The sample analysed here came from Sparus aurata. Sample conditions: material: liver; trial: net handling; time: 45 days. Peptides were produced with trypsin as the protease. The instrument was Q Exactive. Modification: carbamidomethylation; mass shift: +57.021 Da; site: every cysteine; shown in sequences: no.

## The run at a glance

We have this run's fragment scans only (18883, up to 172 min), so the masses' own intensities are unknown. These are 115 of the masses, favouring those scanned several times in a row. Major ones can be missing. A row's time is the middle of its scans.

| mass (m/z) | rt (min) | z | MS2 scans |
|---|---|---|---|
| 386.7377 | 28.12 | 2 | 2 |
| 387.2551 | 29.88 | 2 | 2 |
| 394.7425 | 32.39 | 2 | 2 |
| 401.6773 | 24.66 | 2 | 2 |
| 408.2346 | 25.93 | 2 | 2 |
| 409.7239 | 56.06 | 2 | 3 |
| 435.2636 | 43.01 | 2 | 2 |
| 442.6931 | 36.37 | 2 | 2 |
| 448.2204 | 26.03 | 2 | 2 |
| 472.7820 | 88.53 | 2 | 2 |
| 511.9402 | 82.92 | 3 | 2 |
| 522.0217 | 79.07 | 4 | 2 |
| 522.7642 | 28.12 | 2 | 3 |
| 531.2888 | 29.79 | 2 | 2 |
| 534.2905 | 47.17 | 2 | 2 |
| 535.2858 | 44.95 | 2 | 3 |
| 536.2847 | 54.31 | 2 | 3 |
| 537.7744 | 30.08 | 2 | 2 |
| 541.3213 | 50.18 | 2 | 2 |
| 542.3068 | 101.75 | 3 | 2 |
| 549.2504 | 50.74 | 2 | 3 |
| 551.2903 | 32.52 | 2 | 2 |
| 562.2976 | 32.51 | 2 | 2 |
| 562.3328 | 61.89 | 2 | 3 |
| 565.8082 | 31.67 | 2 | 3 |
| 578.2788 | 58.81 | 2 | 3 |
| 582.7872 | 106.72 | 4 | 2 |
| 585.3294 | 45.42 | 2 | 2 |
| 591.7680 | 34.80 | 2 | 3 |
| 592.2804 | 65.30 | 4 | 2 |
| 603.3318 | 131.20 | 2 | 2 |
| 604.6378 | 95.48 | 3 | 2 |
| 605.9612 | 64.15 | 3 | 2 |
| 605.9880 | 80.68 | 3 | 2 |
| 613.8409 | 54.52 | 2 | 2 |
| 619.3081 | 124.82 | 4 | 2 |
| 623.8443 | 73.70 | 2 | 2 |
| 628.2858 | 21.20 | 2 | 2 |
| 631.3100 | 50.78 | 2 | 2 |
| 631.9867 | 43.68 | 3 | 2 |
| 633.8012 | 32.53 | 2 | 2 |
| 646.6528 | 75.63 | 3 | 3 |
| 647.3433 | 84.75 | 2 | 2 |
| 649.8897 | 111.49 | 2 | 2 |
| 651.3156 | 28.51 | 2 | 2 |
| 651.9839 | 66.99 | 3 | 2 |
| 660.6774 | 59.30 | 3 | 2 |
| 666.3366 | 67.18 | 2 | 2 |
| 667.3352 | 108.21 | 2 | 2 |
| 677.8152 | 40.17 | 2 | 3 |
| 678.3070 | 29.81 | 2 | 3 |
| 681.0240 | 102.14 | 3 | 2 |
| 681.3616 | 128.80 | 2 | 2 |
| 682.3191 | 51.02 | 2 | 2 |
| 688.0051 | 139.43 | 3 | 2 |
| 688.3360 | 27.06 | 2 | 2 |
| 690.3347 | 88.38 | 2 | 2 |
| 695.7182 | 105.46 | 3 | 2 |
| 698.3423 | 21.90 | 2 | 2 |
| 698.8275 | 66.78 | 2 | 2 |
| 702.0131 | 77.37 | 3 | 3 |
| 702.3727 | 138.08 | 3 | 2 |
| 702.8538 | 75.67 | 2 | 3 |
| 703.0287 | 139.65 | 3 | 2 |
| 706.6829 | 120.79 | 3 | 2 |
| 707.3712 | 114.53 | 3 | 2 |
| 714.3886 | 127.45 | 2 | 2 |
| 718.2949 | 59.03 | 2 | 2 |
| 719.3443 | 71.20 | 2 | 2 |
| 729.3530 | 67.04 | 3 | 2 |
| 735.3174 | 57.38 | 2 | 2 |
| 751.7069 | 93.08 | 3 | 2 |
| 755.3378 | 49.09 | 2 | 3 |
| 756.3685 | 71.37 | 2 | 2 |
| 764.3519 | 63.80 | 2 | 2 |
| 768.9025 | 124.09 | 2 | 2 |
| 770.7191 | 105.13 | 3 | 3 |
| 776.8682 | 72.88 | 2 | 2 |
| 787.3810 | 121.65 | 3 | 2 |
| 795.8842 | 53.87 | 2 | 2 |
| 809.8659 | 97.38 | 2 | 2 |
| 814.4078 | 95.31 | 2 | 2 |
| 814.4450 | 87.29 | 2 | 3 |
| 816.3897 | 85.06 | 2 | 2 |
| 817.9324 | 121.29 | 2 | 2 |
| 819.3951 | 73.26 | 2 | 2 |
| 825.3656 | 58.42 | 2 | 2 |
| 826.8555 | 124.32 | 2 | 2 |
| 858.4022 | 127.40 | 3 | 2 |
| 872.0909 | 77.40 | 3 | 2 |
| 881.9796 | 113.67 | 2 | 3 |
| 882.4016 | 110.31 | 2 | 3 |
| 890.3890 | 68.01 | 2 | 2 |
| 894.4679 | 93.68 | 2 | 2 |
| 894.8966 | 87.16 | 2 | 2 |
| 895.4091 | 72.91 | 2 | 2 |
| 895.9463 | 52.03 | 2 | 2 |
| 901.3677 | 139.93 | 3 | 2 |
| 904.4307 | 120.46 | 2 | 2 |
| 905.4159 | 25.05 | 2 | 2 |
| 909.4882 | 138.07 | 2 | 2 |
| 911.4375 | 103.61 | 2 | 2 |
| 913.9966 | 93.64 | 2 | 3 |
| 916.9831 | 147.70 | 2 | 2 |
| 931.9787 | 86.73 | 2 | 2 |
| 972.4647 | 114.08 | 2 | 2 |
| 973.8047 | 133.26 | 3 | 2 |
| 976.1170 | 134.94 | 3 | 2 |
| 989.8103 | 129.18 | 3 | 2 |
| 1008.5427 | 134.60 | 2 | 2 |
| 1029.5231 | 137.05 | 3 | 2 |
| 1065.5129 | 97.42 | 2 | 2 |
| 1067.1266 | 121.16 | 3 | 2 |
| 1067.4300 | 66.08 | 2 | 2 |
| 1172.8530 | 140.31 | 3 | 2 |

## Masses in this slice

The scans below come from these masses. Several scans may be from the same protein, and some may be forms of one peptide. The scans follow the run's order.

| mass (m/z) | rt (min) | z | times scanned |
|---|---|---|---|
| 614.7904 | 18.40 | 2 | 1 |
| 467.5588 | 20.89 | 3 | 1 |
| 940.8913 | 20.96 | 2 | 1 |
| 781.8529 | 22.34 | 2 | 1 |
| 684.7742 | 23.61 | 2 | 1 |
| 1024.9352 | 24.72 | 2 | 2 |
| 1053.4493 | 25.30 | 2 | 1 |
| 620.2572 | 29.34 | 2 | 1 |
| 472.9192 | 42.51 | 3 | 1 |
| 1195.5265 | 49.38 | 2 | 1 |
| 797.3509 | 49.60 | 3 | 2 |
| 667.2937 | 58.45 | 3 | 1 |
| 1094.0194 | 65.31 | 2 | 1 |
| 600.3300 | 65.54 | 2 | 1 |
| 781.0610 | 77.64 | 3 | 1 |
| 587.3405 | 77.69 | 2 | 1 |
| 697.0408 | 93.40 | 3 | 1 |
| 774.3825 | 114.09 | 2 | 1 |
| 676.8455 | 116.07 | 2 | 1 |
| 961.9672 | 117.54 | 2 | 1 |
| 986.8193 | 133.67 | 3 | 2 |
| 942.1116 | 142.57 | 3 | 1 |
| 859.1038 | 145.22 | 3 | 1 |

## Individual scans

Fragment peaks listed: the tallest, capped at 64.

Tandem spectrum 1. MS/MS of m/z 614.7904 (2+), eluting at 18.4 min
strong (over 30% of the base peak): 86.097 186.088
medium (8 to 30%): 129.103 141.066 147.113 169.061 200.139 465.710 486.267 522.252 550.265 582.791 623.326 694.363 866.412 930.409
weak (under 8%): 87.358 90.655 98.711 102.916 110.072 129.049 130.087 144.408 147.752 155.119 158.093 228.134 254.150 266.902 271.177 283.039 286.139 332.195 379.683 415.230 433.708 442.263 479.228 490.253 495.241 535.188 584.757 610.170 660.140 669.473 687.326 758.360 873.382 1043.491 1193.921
What each peak is: b2 at 186.088; L/I immonium at 86.097; y9 at 930.409; y9-CH4SO at 866.412; y5 at 550.265; y10 2+ at 522.252; b2-NH3 at 169.061; y1-H2O at 129.103; internal-NI-CO at 200.139; prec-CH4SO 2+ at 582.791; y1 at 147.113; y6-CH4SO at 623.326; y5-CH4SO at 486.267; y7-CH4SO at 694.363; y9 2+ at 465.710; y4 at 479.228; y7 2+ at 379.683; y8 at 873.382; y4-CH4SO at 415.230; y10-CH4SO 2+ at 490.253; y3 at 332.195; y7 at 758.360; y10 at 1043.491; a2 at 158.093; internal-NI at 228.134; y1-NH3 at 130.087; internal-IGD at 286.139; y6 at 687.326; y9-CH4SO 2+ at 433.708; a3 at 271.177; H immonium at 110.072
Peptide matches:
#1 ANIGDAHAM[Oxidation]GQK	0.99

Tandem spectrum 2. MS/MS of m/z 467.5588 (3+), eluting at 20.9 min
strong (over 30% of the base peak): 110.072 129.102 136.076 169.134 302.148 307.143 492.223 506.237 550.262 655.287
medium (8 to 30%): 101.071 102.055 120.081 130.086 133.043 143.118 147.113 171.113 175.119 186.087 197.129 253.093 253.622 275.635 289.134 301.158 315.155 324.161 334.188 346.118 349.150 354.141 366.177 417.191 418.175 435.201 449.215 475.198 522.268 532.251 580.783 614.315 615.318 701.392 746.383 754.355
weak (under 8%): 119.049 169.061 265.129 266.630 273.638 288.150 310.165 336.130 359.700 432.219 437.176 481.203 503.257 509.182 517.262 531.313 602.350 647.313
What each peak is: y5 at 655.287; Y immonium at 136.076; y4 at 492.223; y2 at 307.143; b5 at 550.262; H immonium at 110.072; a2 at 169.134; y1-H2O at 129.102; b6 2+ at 324.161; b5-H2O at 532.251; internal-HD at 253.093; b4 at 449.215; y3-NH3 at 418.175; internal-YGQ at 349.150; b6-H2O 2+ at 315.155; y6 at 754.355; y1 at 147.113; Q immonium at 101.071; y1-NH3 at 130.086; b5 2+ at 275.635; y3-H2O at 417.191; b7 at 746.383; internal-GQ at 186.087; y3 at 435.201; b3 at 334.188; a5 at 522.268; b2 at 197.129; y2-H2O at 289.134; internal-GQC at 346.118; y4-NH3 at 475.198; internal-HDT at 354.141; C(cam) immonium at 133.043; internal-HDT-H2O at 336.130; b5-H2O 2+ at 266.630; b6 at 647.313; internal-YGQC at 509.182
Peptide matches:
#1 PVHDTPVYGQCK	0.99

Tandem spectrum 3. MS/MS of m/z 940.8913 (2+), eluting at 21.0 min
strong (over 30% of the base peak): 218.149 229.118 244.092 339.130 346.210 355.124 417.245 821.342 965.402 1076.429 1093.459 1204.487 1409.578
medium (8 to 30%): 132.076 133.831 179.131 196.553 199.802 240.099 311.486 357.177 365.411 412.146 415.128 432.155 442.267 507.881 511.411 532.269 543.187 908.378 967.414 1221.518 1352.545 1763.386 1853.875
What each peak is: y9 at 965.402; y10-NH3 at 1076.429; y4 at 417.245; y10 at 1093.459; b2 at 229.118; y11-NH3 at 1204.487; y7 at 821.342; y2 at 218.149; internal-QD at 244.092; y13 at 1409.578; y3 at 346.210; y11 at 1221.518; internal-QDGM at 432.155; b3 at 357.177; y8 at 908.378; y5 at 532.269; y12 at 1352.545
Peptide matches:
#1 VEQDGMQQGSCEDAQAK	0.99

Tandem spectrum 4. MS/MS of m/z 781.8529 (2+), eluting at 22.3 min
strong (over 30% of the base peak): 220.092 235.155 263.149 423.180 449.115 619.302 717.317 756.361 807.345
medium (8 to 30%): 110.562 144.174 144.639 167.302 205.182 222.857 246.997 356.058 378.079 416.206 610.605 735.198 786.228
What each peak is: y6 at 756.361; b7 at 807.345
Peptide matches:
#1 SSEVCPFCGKTYK	0.60

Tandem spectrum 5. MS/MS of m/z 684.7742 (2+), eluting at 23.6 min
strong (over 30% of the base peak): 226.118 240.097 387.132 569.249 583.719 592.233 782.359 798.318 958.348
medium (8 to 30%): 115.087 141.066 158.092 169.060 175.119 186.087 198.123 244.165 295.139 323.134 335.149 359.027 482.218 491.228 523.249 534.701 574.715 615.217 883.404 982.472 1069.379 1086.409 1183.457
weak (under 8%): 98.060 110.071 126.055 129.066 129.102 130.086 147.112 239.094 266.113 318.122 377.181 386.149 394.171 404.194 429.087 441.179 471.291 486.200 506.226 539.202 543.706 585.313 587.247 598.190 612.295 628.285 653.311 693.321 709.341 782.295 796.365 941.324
What each peak is: y9 2+ at 592.233; y7 at 958.348; internal-PQ at 226.118; y4 at 569.249; y9-NH3 2+ at 583.719; y6 at 798.318; y9 at 1183.457; b2 at 186.087; y8-H2O 2+ at 534.701; y1 at 175.119; y8 at 1086.409; y8-NH3 at 1069.379; internal-PQ-CO at 198.123; b2-NH3 at 169.060; y2 at 335.149; a2 at 158.092; internal-PQCND at 615.217; y3 at 482.218; b3-NH3 at 266.113; y8 2+ at 543.706; b4-NH3 at 394.171; internal-PQC at 386.149; y7-NH3 at 941.324; y2-NH3 at 318.122
Peptide matches:
#1 ANPQCNDSFCR	0.99

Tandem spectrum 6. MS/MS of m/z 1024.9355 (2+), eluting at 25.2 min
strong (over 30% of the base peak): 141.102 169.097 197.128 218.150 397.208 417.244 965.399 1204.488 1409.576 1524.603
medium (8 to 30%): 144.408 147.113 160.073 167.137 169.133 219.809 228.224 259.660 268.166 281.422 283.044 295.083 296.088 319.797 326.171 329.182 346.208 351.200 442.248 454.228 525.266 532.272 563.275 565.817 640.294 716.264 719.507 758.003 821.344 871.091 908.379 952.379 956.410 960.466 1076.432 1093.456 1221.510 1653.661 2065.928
Against scan 3, this peptide measures about 168.09 Da heavier. The peaks in common include that scan's y4, y5, y7, y8, y9, y10, y11 and y13. Moved by the same mass: that scan's b2 to 397.208 (b4 here), b3 to 525.266 (b5 here).
What each peak is: y9 at 965.399; y4 at 417.244; y13 at 1409.576; b4 at 397.208; b2 at 169.097; y14 at 1524.603; internal-PV at 197.128; y11-NH3 at 1204.488; a2 at 141.102; y2 at 218.150; y7 at 821.344; y5 at 532.272; internal-PVE at 326.171; b6 at 640.294; y3 at 346.208; y1 at 147.113; b5 at 525.266; b9 at 956.410; b3 at 268.166; internal-PV-CO at 169.133; y11 at 1221.510; y3-NH3 at 329.182; y10 at 1093.456; internal-PVEQ at 454.228; y10-NH3 at 1076.432; y8 at 908.379
Peptide matches:
#1 APVEQDGMQQGSCEDAQAK	0.99

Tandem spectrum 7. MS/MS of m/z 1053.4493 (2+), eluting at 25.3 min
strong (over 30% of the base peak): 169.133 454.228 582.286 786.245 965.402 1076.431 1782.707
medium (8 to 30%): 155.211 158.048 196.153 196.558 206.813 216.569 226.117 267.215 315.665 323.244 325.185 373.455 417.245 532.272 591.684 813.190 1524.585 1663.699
Compared with scan 6, the neutral mass is about 57.03 Da heavier. Recurring here: that scan's y4, y5, y9 and y14. Shifted by that mass: that scan's b3 to 325.185 (b4 here), b4 to 454.228 (b5 here), b5 to 582.286 (b6 here).
What each peak is: y9 at 965.402; b5 at 454.228; y10-NH3 at 1076.431; b6 at 582.286; y14 at 1524.585; y5 at 532.272; b3 at 226.117; y4 at 417.245; b4 at 325.185
Peptide matches:
#1 GAPVEQDGMQQGSCEDAQAK	0.90

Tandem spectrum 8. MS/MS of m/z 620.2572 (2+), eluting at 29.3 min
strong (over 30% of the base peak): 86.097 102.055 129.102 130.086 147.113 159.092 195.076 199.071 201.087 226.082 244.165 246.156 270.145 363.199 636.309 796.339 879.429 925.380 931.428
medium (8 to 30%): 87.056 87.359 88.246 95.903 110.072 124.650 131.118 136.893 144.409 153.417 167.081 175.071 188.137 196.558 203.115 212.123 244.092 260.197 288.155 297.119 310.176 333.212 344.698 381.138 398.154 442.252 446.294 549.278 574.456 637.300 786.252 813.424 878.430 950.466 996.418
What each peak is: y6 at 796.339; a1 at 102.055; y7 at 925.380; y5 at 636.309; y3 at 363.199; b2-H2O at 226.082; W immonium at 159.092; b3-H2O at 297.119; N immonium at 87.056; y4 at 549.278; y8 at 996.418; b2 at 244.092
Peptide matches:
#1 ENAECSWSTR	0.99

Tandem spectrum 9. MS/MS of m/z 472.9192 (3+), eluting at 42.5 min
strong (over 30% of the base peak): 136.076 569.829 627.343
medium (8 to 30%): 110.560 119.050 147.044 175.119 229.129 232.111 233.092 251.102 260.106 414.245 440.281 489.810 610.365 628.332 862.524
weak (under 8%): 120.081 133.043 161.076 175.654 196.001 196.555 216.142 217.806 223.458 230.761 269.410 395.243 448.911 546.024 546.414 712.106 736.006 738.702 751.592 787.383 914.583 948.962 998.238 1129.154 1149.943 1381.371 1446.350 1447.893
What each peak is: Y immonium at 136.076; y11 2+ at 627.343; y10 2+ at 569.829; y6 at 610.365; y4 at 414.245; y1 at 175.119; a2 at 251.102; internal-CV-CO at 232.111; y8-NH3 at 862.524; y8 2+ at 440.281; y9 2+ at 489.810; y2-NH3 at 229.129; internal-CV at 260.106; C(cam) immonium at 133.043
Peptide matches:
#1 YDCVIRPVPAAR	0.99

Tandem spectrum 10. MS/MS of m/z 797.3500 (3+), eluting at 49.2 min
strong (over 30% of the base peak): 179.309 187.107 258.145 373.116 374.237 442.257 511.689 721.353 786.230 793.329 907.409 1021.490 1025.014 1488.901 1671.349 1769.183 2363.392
What each peak is: y16 2+ at 907.409; y9 at 1021.490; internal-CPD at 373.116; y2-NH3 at 258.145; y3 at 374.237; y13 2+ at 721.353; b2 at 187.107
Peptide matches:
#1 VSETCPDCPSHVAFDNAEVQK	0.90

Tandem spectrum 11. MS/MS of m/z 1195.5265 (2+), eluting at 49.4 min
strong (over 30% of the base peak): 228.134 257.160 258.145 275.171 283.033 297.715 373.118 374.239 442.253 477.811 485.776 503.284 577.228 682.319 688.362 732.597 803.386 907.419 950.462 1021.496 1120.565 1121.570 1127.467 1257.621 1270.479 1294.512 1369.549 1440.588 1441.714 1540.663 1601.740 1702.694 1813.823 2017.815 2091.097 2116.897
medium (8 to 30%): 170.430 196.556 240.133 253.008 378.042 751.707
Same neutral mass as scan 10, at another charge and at about the same time. Shared peaks include scan 10's y3, y9 and y16 2+.
What each peak is: y16 at 1813.823; y9 at 1021.496; y3 at 374.239; y2 at 275.171; y2-NH3 at 258.145; y13 at 1441.714; y6 at 688.362; y7 at 803.386; b5 at 577.228; b11 at 1270.479; y14 at 1601.740; b12 at 1369.549; internal-CPD at 373.118; b15 at 1702.694; y10 M+1 at 1121.570; b13 at 1440.588; y10 at 1120.565; y4 at 503.284; y11 at 1257.621; internal-VQ at 228.134; y16 2+ at 907.419; y8 at 950.462; y2-H2O at 257.160
Peptide matches:
#1 VSETCPDCPSHVAFDNAEVQK	0.99

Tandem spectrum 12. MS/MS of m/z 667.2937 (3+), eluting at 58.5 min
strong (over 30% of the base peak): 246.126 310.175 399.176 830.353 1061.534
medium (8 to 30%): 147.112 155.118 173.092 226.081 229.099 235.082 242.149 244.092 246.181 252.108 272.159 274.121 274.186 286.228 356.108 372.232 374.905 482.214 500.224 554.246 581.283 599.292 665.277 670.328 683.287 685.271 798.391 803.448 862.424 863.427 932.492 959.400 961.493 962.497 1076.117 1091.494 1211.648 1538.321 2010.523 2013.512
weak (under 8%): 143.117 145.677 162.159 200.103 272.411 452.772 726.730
What each peak is: y6 at 830.353; y2 at 310.175; b3 at 399.176; b5-H2O at 581.283; b6 at 670.328; b2 at 252.108; y5 at 683.287; internal-TVA at 272.159; b4 at 500.224; y7 at 959.400; y1 at 147.112; b4-H2O at 482.214; b5 at 599.292; b2-NH3 at 235.082; y4 at 554.246; b7 at 798.391; y5-H2O at 665.277
Peptide matches:
#1 NHFTVAQNEEFEEDYK	0.99

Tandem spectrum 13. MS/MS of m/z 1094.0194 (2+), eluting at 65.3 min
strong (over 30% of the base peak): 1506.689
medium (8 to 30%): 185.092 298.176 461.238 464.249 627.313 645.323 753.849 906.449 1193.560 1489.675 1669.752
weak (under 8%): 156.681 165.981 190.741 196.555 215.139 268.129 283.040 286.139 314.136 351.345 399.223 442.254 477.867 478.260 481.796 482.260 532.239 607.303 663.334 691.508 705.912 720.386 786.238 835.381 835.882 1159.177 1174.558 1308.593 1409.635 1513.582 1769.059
What each peak is: y14 at 1506.689; y11 at 1193.560; y15 at 1669.752; y8 at 906.449; y14-NH3 at 1489.675; b3-H2O at 298.176; y4-NH3 at 461.238; y14 2+ at 753.849; y6 at 720.386; y15 2+ M+1 at 835.882; y12 at 1308.593; y4 at 478.260; y13 at 1409.635; b2 at 215.139; y5 at 607.303; b6-H2O at 663.334; y15 2+ at 835.381; b4-H2O at 399.223; internal-PTD at 314.136
Peptide matches:
#1 LTTTTYPTDGTEGELETTTR	0.99

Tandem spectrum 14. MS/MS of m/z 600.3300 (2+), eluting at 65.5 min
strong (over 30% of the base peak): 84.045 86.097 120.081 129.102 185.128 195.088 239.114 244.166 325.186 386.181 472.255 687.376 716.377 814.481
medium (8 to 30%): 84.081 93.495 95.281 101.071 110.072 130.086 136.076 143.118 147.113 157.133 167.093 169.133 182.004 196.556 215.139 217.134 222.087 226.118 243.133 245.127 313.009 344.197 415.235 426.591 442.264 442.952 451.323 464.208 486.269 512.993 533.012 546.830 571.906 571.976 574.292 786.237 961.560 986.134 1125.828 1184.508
What each peak is: b2 at 239.114; y2 at 244.166; F immonium at 120.081; b3 at 386.181; internal-FPVQ at 472.255; Q-NH3 immonium at 84.045; internal-PVQ at 325.186; y1-H2O at 129.102; y7 at 814.481; y1 at 147.113; K-NH3 immonium at 84.081; Q immonium at 101.071; internal-FPV at 344.197; y1-NH3 at 130.086; H immonium at 110.072
Peptide matches:
#1 THFPVQFVPK	0.90

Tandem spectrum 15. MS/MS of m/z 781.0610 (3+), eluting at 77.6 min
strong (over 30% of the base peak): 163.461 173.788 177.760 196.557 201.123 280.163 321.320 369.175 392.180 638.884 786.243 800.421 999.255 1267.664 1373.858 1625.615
What each peak is: y12 at 1267.664; y8 at 800.421; internal-PEAA at 369.175; y4-NH3 2+ at 201.123; b3 at 392.180
Peptide matches:
#1 IYDLSNPEAAPQEISGHTSAIK	0.60

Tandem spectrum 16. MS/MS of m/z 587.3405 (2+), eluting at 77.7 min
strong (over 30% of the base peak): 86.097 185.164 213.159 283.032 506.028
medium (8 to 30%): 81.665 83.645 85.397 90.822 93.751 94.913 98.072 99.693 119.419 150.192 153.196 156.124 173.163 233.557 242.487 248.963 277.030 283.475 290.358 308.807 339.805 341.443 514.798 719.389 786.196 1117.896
What each peak is: L/I immonium at 86.097; a2 at 185.164; b2 at 213.159; y7 at 719.389
Peptide matches:
#1 LVLELSGESVK	0.60

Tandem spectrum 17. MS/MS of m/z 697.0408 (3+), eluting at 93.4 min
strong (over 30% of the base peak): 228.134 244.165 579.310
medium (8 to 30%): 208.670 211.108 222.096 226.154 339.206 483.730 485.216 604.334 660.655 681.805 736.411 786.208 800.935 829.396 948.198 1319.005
What each peak is: y2 at 244.165; b2 at 228.134; y5 at 579.310; y14 2+ at 800.935; y2-H2O at 226.154; b2-NH3 at 211.108
Peptide matches:
#1 VQNFQARPDDILIATYPK	0.60

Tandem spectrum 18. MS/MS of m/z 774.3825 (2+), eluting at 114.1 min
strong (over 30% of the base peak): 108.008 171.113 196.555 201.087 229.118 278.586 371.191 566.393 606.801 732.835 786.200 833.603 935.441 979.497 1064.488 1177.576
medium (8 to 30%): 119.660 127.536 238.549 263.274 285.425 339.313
What each peak is: y8 at 1064.488; y7 at 935.441; b2 at 171.113; y9 at 1177.576; b4 at 371.191
Peptide matches:
#1 AVAEIEEMCNILR	0.90

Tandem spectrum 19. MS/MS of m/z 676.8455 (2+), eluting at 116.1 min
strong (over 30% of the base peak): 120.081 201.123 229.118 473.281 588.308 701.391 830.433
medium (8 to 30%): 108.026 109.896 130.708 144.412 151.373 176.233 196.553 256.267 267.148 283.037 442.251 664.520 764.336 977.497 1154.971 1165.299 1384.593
What each peak is: F immonium at 120.081; y4 at 473.281; a2 at 201.123; y6 at 701.391; b2 at 229.118; y5 at 588.308; y7 at 830.433; y8 at 977.497
Peptide matches:
#1 EVFFELN[Deamidated]GQLR	0.99

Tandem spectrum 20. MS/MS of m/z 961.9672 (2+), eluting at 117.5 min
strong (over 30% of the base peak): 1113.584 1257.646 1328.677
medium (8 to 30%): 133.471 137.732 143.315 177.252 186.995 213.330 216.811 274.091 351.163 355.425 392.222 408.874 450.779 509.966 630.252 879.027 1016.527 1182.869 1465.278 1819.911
What each peak is: y9 at 1113.584; y12 at 1328.677; y11 at 1257.646; y8 at 1016.527
Peptide matches:
#1 VTCSFAGSPPVVSCWIR	0.90

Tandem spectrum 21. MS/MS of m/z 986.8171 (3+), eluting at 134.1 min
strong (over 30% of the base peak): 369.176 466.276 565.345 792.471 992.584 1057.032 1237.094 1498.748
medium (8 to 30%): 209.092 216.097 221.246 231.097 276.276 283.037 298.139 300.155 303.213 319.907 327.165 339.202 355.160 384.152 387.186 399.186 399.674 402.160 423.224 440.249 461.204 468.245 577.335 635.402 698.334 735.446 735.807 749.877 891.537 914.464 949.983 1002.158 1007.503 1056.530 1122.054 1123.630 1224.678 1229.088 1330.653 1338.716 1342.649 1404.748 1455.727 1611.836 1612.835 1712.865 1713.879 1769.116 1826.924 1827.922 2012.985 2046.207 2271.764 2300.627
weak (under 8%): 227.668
What each peak is: y13 at 1498.748; y7 at 792.471; y22 2+ at 1237.094; y19 2+ M+1 at 1057.032; y9 at 992.584; b4-H2O at 369.176; y4 at 565.345; y3 at 466.276; y14 M+1 at 1612.835; y10 at 1123.630; y12 at 1338.716; b3 at 300.155; y8 at 891.537; b5-H2O at 468.245; y19 2+ at 1056.530; y15 M+1 at 1713.879; y16 M+1 at 1827.922; y2 at 303.213; y14 at 1611.836; y18 at 2012.985; internal-TE at 231.097; internal-DANT at 402.160; y20 2+ at 1122.054; y13 2+ at 749.877; internal-VTEM at 461.204; internal-NT at 216.097; y6 at 735.446; y11 at 1224.678; y16 at 1826.924; b4 at 387.186; y15 at 1712.865; b7-H2O at 698.334
Peptide matches:
#1 GIESVTEMVDANTICNTMTVGGIVYKR	0.99

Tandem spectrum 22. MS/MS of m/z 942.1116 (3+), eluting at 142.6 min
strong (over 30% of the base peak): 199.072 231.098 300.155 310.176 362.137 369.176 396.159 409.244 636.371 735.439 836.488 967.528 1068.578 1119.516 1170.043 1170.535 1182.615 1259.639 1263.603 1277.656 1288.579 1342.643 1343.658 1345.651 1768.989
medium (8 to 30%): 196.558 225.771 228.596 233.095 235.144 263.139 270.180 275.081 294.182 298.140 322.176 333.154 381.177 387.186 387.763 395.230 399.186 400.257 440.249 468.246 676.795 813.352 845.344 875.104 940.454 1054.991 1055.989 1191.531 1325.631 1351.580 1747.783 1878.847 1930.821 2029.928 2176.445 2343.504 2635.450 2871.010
Compared with scan 21, the neutral mass is about 134.12 Da lighter. The peaks in common include that scan's b3 and b4. Moved by the same mass, divided by the ion's charge: that scan's y18 to 1878.847 (y17 here), y20 2+ to 1054.991 (y19 2+ here), y22 2+ to 1170.043 (y21 2+ here).
What each peak is: y2 at 310.176; y6 at 636.371; y3 at 409.244; y8 at 836.488; y21 2+ M+1 at 1170.535; y12 at 1342.643; y7 at 735.439; y9 at 967.528; internal-TEM at 362.137; y11 at 1182.615; b4-H2O at 369.176; y10 at 1068.578; b3 at 300.155; y20 2+ at 1119.516; y21 2+ at 1170.043; y17 at 1878.847; b5-H2O at 468.246; b13-H2O at 1351.580; y12-NH3 at 1325.631; b4 at 387.186; y19 2+ at 1054.991; internal-GIV at 270.180
Peptide matches:
#1 GIESVTEMVDANTICNTMTVGGIVYK + a sodium ion in place of a proton (+21.982 Da) (site open)	0.90

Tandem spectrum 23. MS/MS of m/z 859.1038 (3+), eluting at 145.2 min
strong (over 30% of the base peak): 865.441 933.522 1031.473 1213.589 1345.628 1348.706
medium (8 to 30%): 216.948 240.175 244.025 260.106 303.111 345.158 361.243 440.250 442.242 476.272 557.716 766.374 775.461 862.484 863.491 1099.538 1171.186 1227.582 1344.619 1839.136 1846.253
What each peak is: b10 at 1031.473; y9 at 933.522; y13 at 1348.706; b12 at 1227.582; y8 at 862.484; y4 at 476.272; internal-ACA at 303.111; y3 at 361.243; internal-CAI at 345.158; y7 at 775.461
Peptide matches:
#1 GVHFNTFGGNPVACAIASSVLDTIK	0.90
Apparently also in the isolation window: AMGIMNSFVSDIFER (2+, m/z 858.91): b3 at 260.106; y6 at 766.374; y7 at 865.441; y9 at 1099.538; y11 at 1344.619

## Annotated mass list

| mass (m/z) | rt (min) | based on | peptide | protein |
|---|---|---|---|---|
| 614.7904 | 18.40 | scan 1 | ANIGDAHAM[Oxidation]GQK | alanine transaminase (B6A7X7) |
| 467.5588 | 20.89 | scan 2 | PVHDTPVYGQCK | Fetuin B (A0A671VS13) |
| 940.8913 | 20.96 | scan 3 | VEQDGMQQGSCEDAQAK | Fetuin B (A0A671VS13) |
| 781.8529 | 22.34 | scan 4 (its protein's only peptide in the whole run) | SSEVCPFCGKTYK (uncertain) | si:dkey-21c1.4, if the peptide is right (rests on one peptide) |
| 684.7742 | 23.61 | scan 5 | ANPQCNDSFCR | UBA5 |
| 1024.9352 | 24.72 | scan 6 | APVEQDGMQQGSCEDAQAK | Fetuin B (A0A671VS13) |
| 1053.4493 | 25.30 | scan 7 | GAPVEQDGMQQGSCEDAQAK | Fetuin B (A0A671VS13) |
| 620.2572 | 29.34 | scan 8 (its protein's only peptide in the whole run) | ENAECSWSTR | Molybdenum cofactor synthesis 2 (A0A671VMX2) (rests on one peptide) |
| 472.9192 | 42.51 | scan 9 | YDCVIRPVPAAR | Fetuin B (A0A671VS13) |
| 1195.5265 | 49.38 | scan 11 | VSETCPDCPSHVAFDNAEVQK | Fetuin B (A0A671VS13) |
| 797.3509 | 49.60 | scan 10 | VSETCPDCPSHVAFDNAEVQK | Fetuin B (A0A671VS13) |
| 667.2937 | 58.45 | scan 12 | NHFTVAQNEEFEEDYK | Sulfotransferase (A0A671VKQ3) |
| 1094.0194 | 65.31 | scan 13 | LTTTTYPTDGTEGELETTTR | arylamine N-acetyltransferase (A0A671XEL2) |
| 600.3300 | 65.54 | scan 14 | THFPVQFVPK | Sulfotransferase (A0A671VKQ3) |
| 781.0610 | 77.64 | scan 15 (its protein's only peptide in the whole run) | IYDLSNPEAAPQEISGHTSAIK (uncertain) | STRAP, if the peptide is right (rests on one peptide) |
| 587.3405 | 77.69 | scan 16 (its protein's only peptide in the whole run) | LVLELSGESVK (uncertain) | NDUFS2, if the peptide is right (rests on one peptide) |
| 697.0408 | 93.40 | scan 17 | VQNFQARPDDILIATYPK (uncertain) | Sulfotransferase (A0A671VKQ3), if the peptide is right |
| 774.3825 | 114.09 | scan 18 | AVAEIEEMCNILR | GATM |
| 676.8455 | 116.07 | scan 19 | EVFFELN[Deamidated]GQLR | Pyruvate carboxylase (A0A671YZ76) |
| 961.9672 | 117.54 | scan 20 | VTCSFAGSPPVVSCWIR | mylk5 |
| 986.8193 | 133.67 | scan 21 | GIESVTEMVDANTICNTMTVGGIVYKR | FABP1 |
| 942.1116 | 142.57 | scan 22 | GIESVTEMVDANTICNTMTVGGIVYK + a sodium ion in place of a proton (+21.982 Da) (site open) | FABP1 |
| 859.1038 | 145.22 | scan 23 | GVHFNTFGGNPVACAIASSVLDTIK | AGXT2 |

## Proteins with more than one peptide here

- Scans 2, 3, 6, 7, 9, 10 and 11: 6 peptides of Fetuin B (LOC115591718, A0A671VS13). These scans cover residues 103-122, 188-199 and 216-248 of its 592 residues.
- Scans 12 and 14: 2 peptides of Sulfotransferase (LOC115584909, A0A671VKQ3). These scans cover residues 112-121 and 270-285 of its 299 residues. Scan 17 may belong here too.
- Scans 21 and 22: 2 peptides of Fatty acid-binding protein, liver (FABP1, A0A671V0C2). These scans cover residues 175-201 of its 206 residues.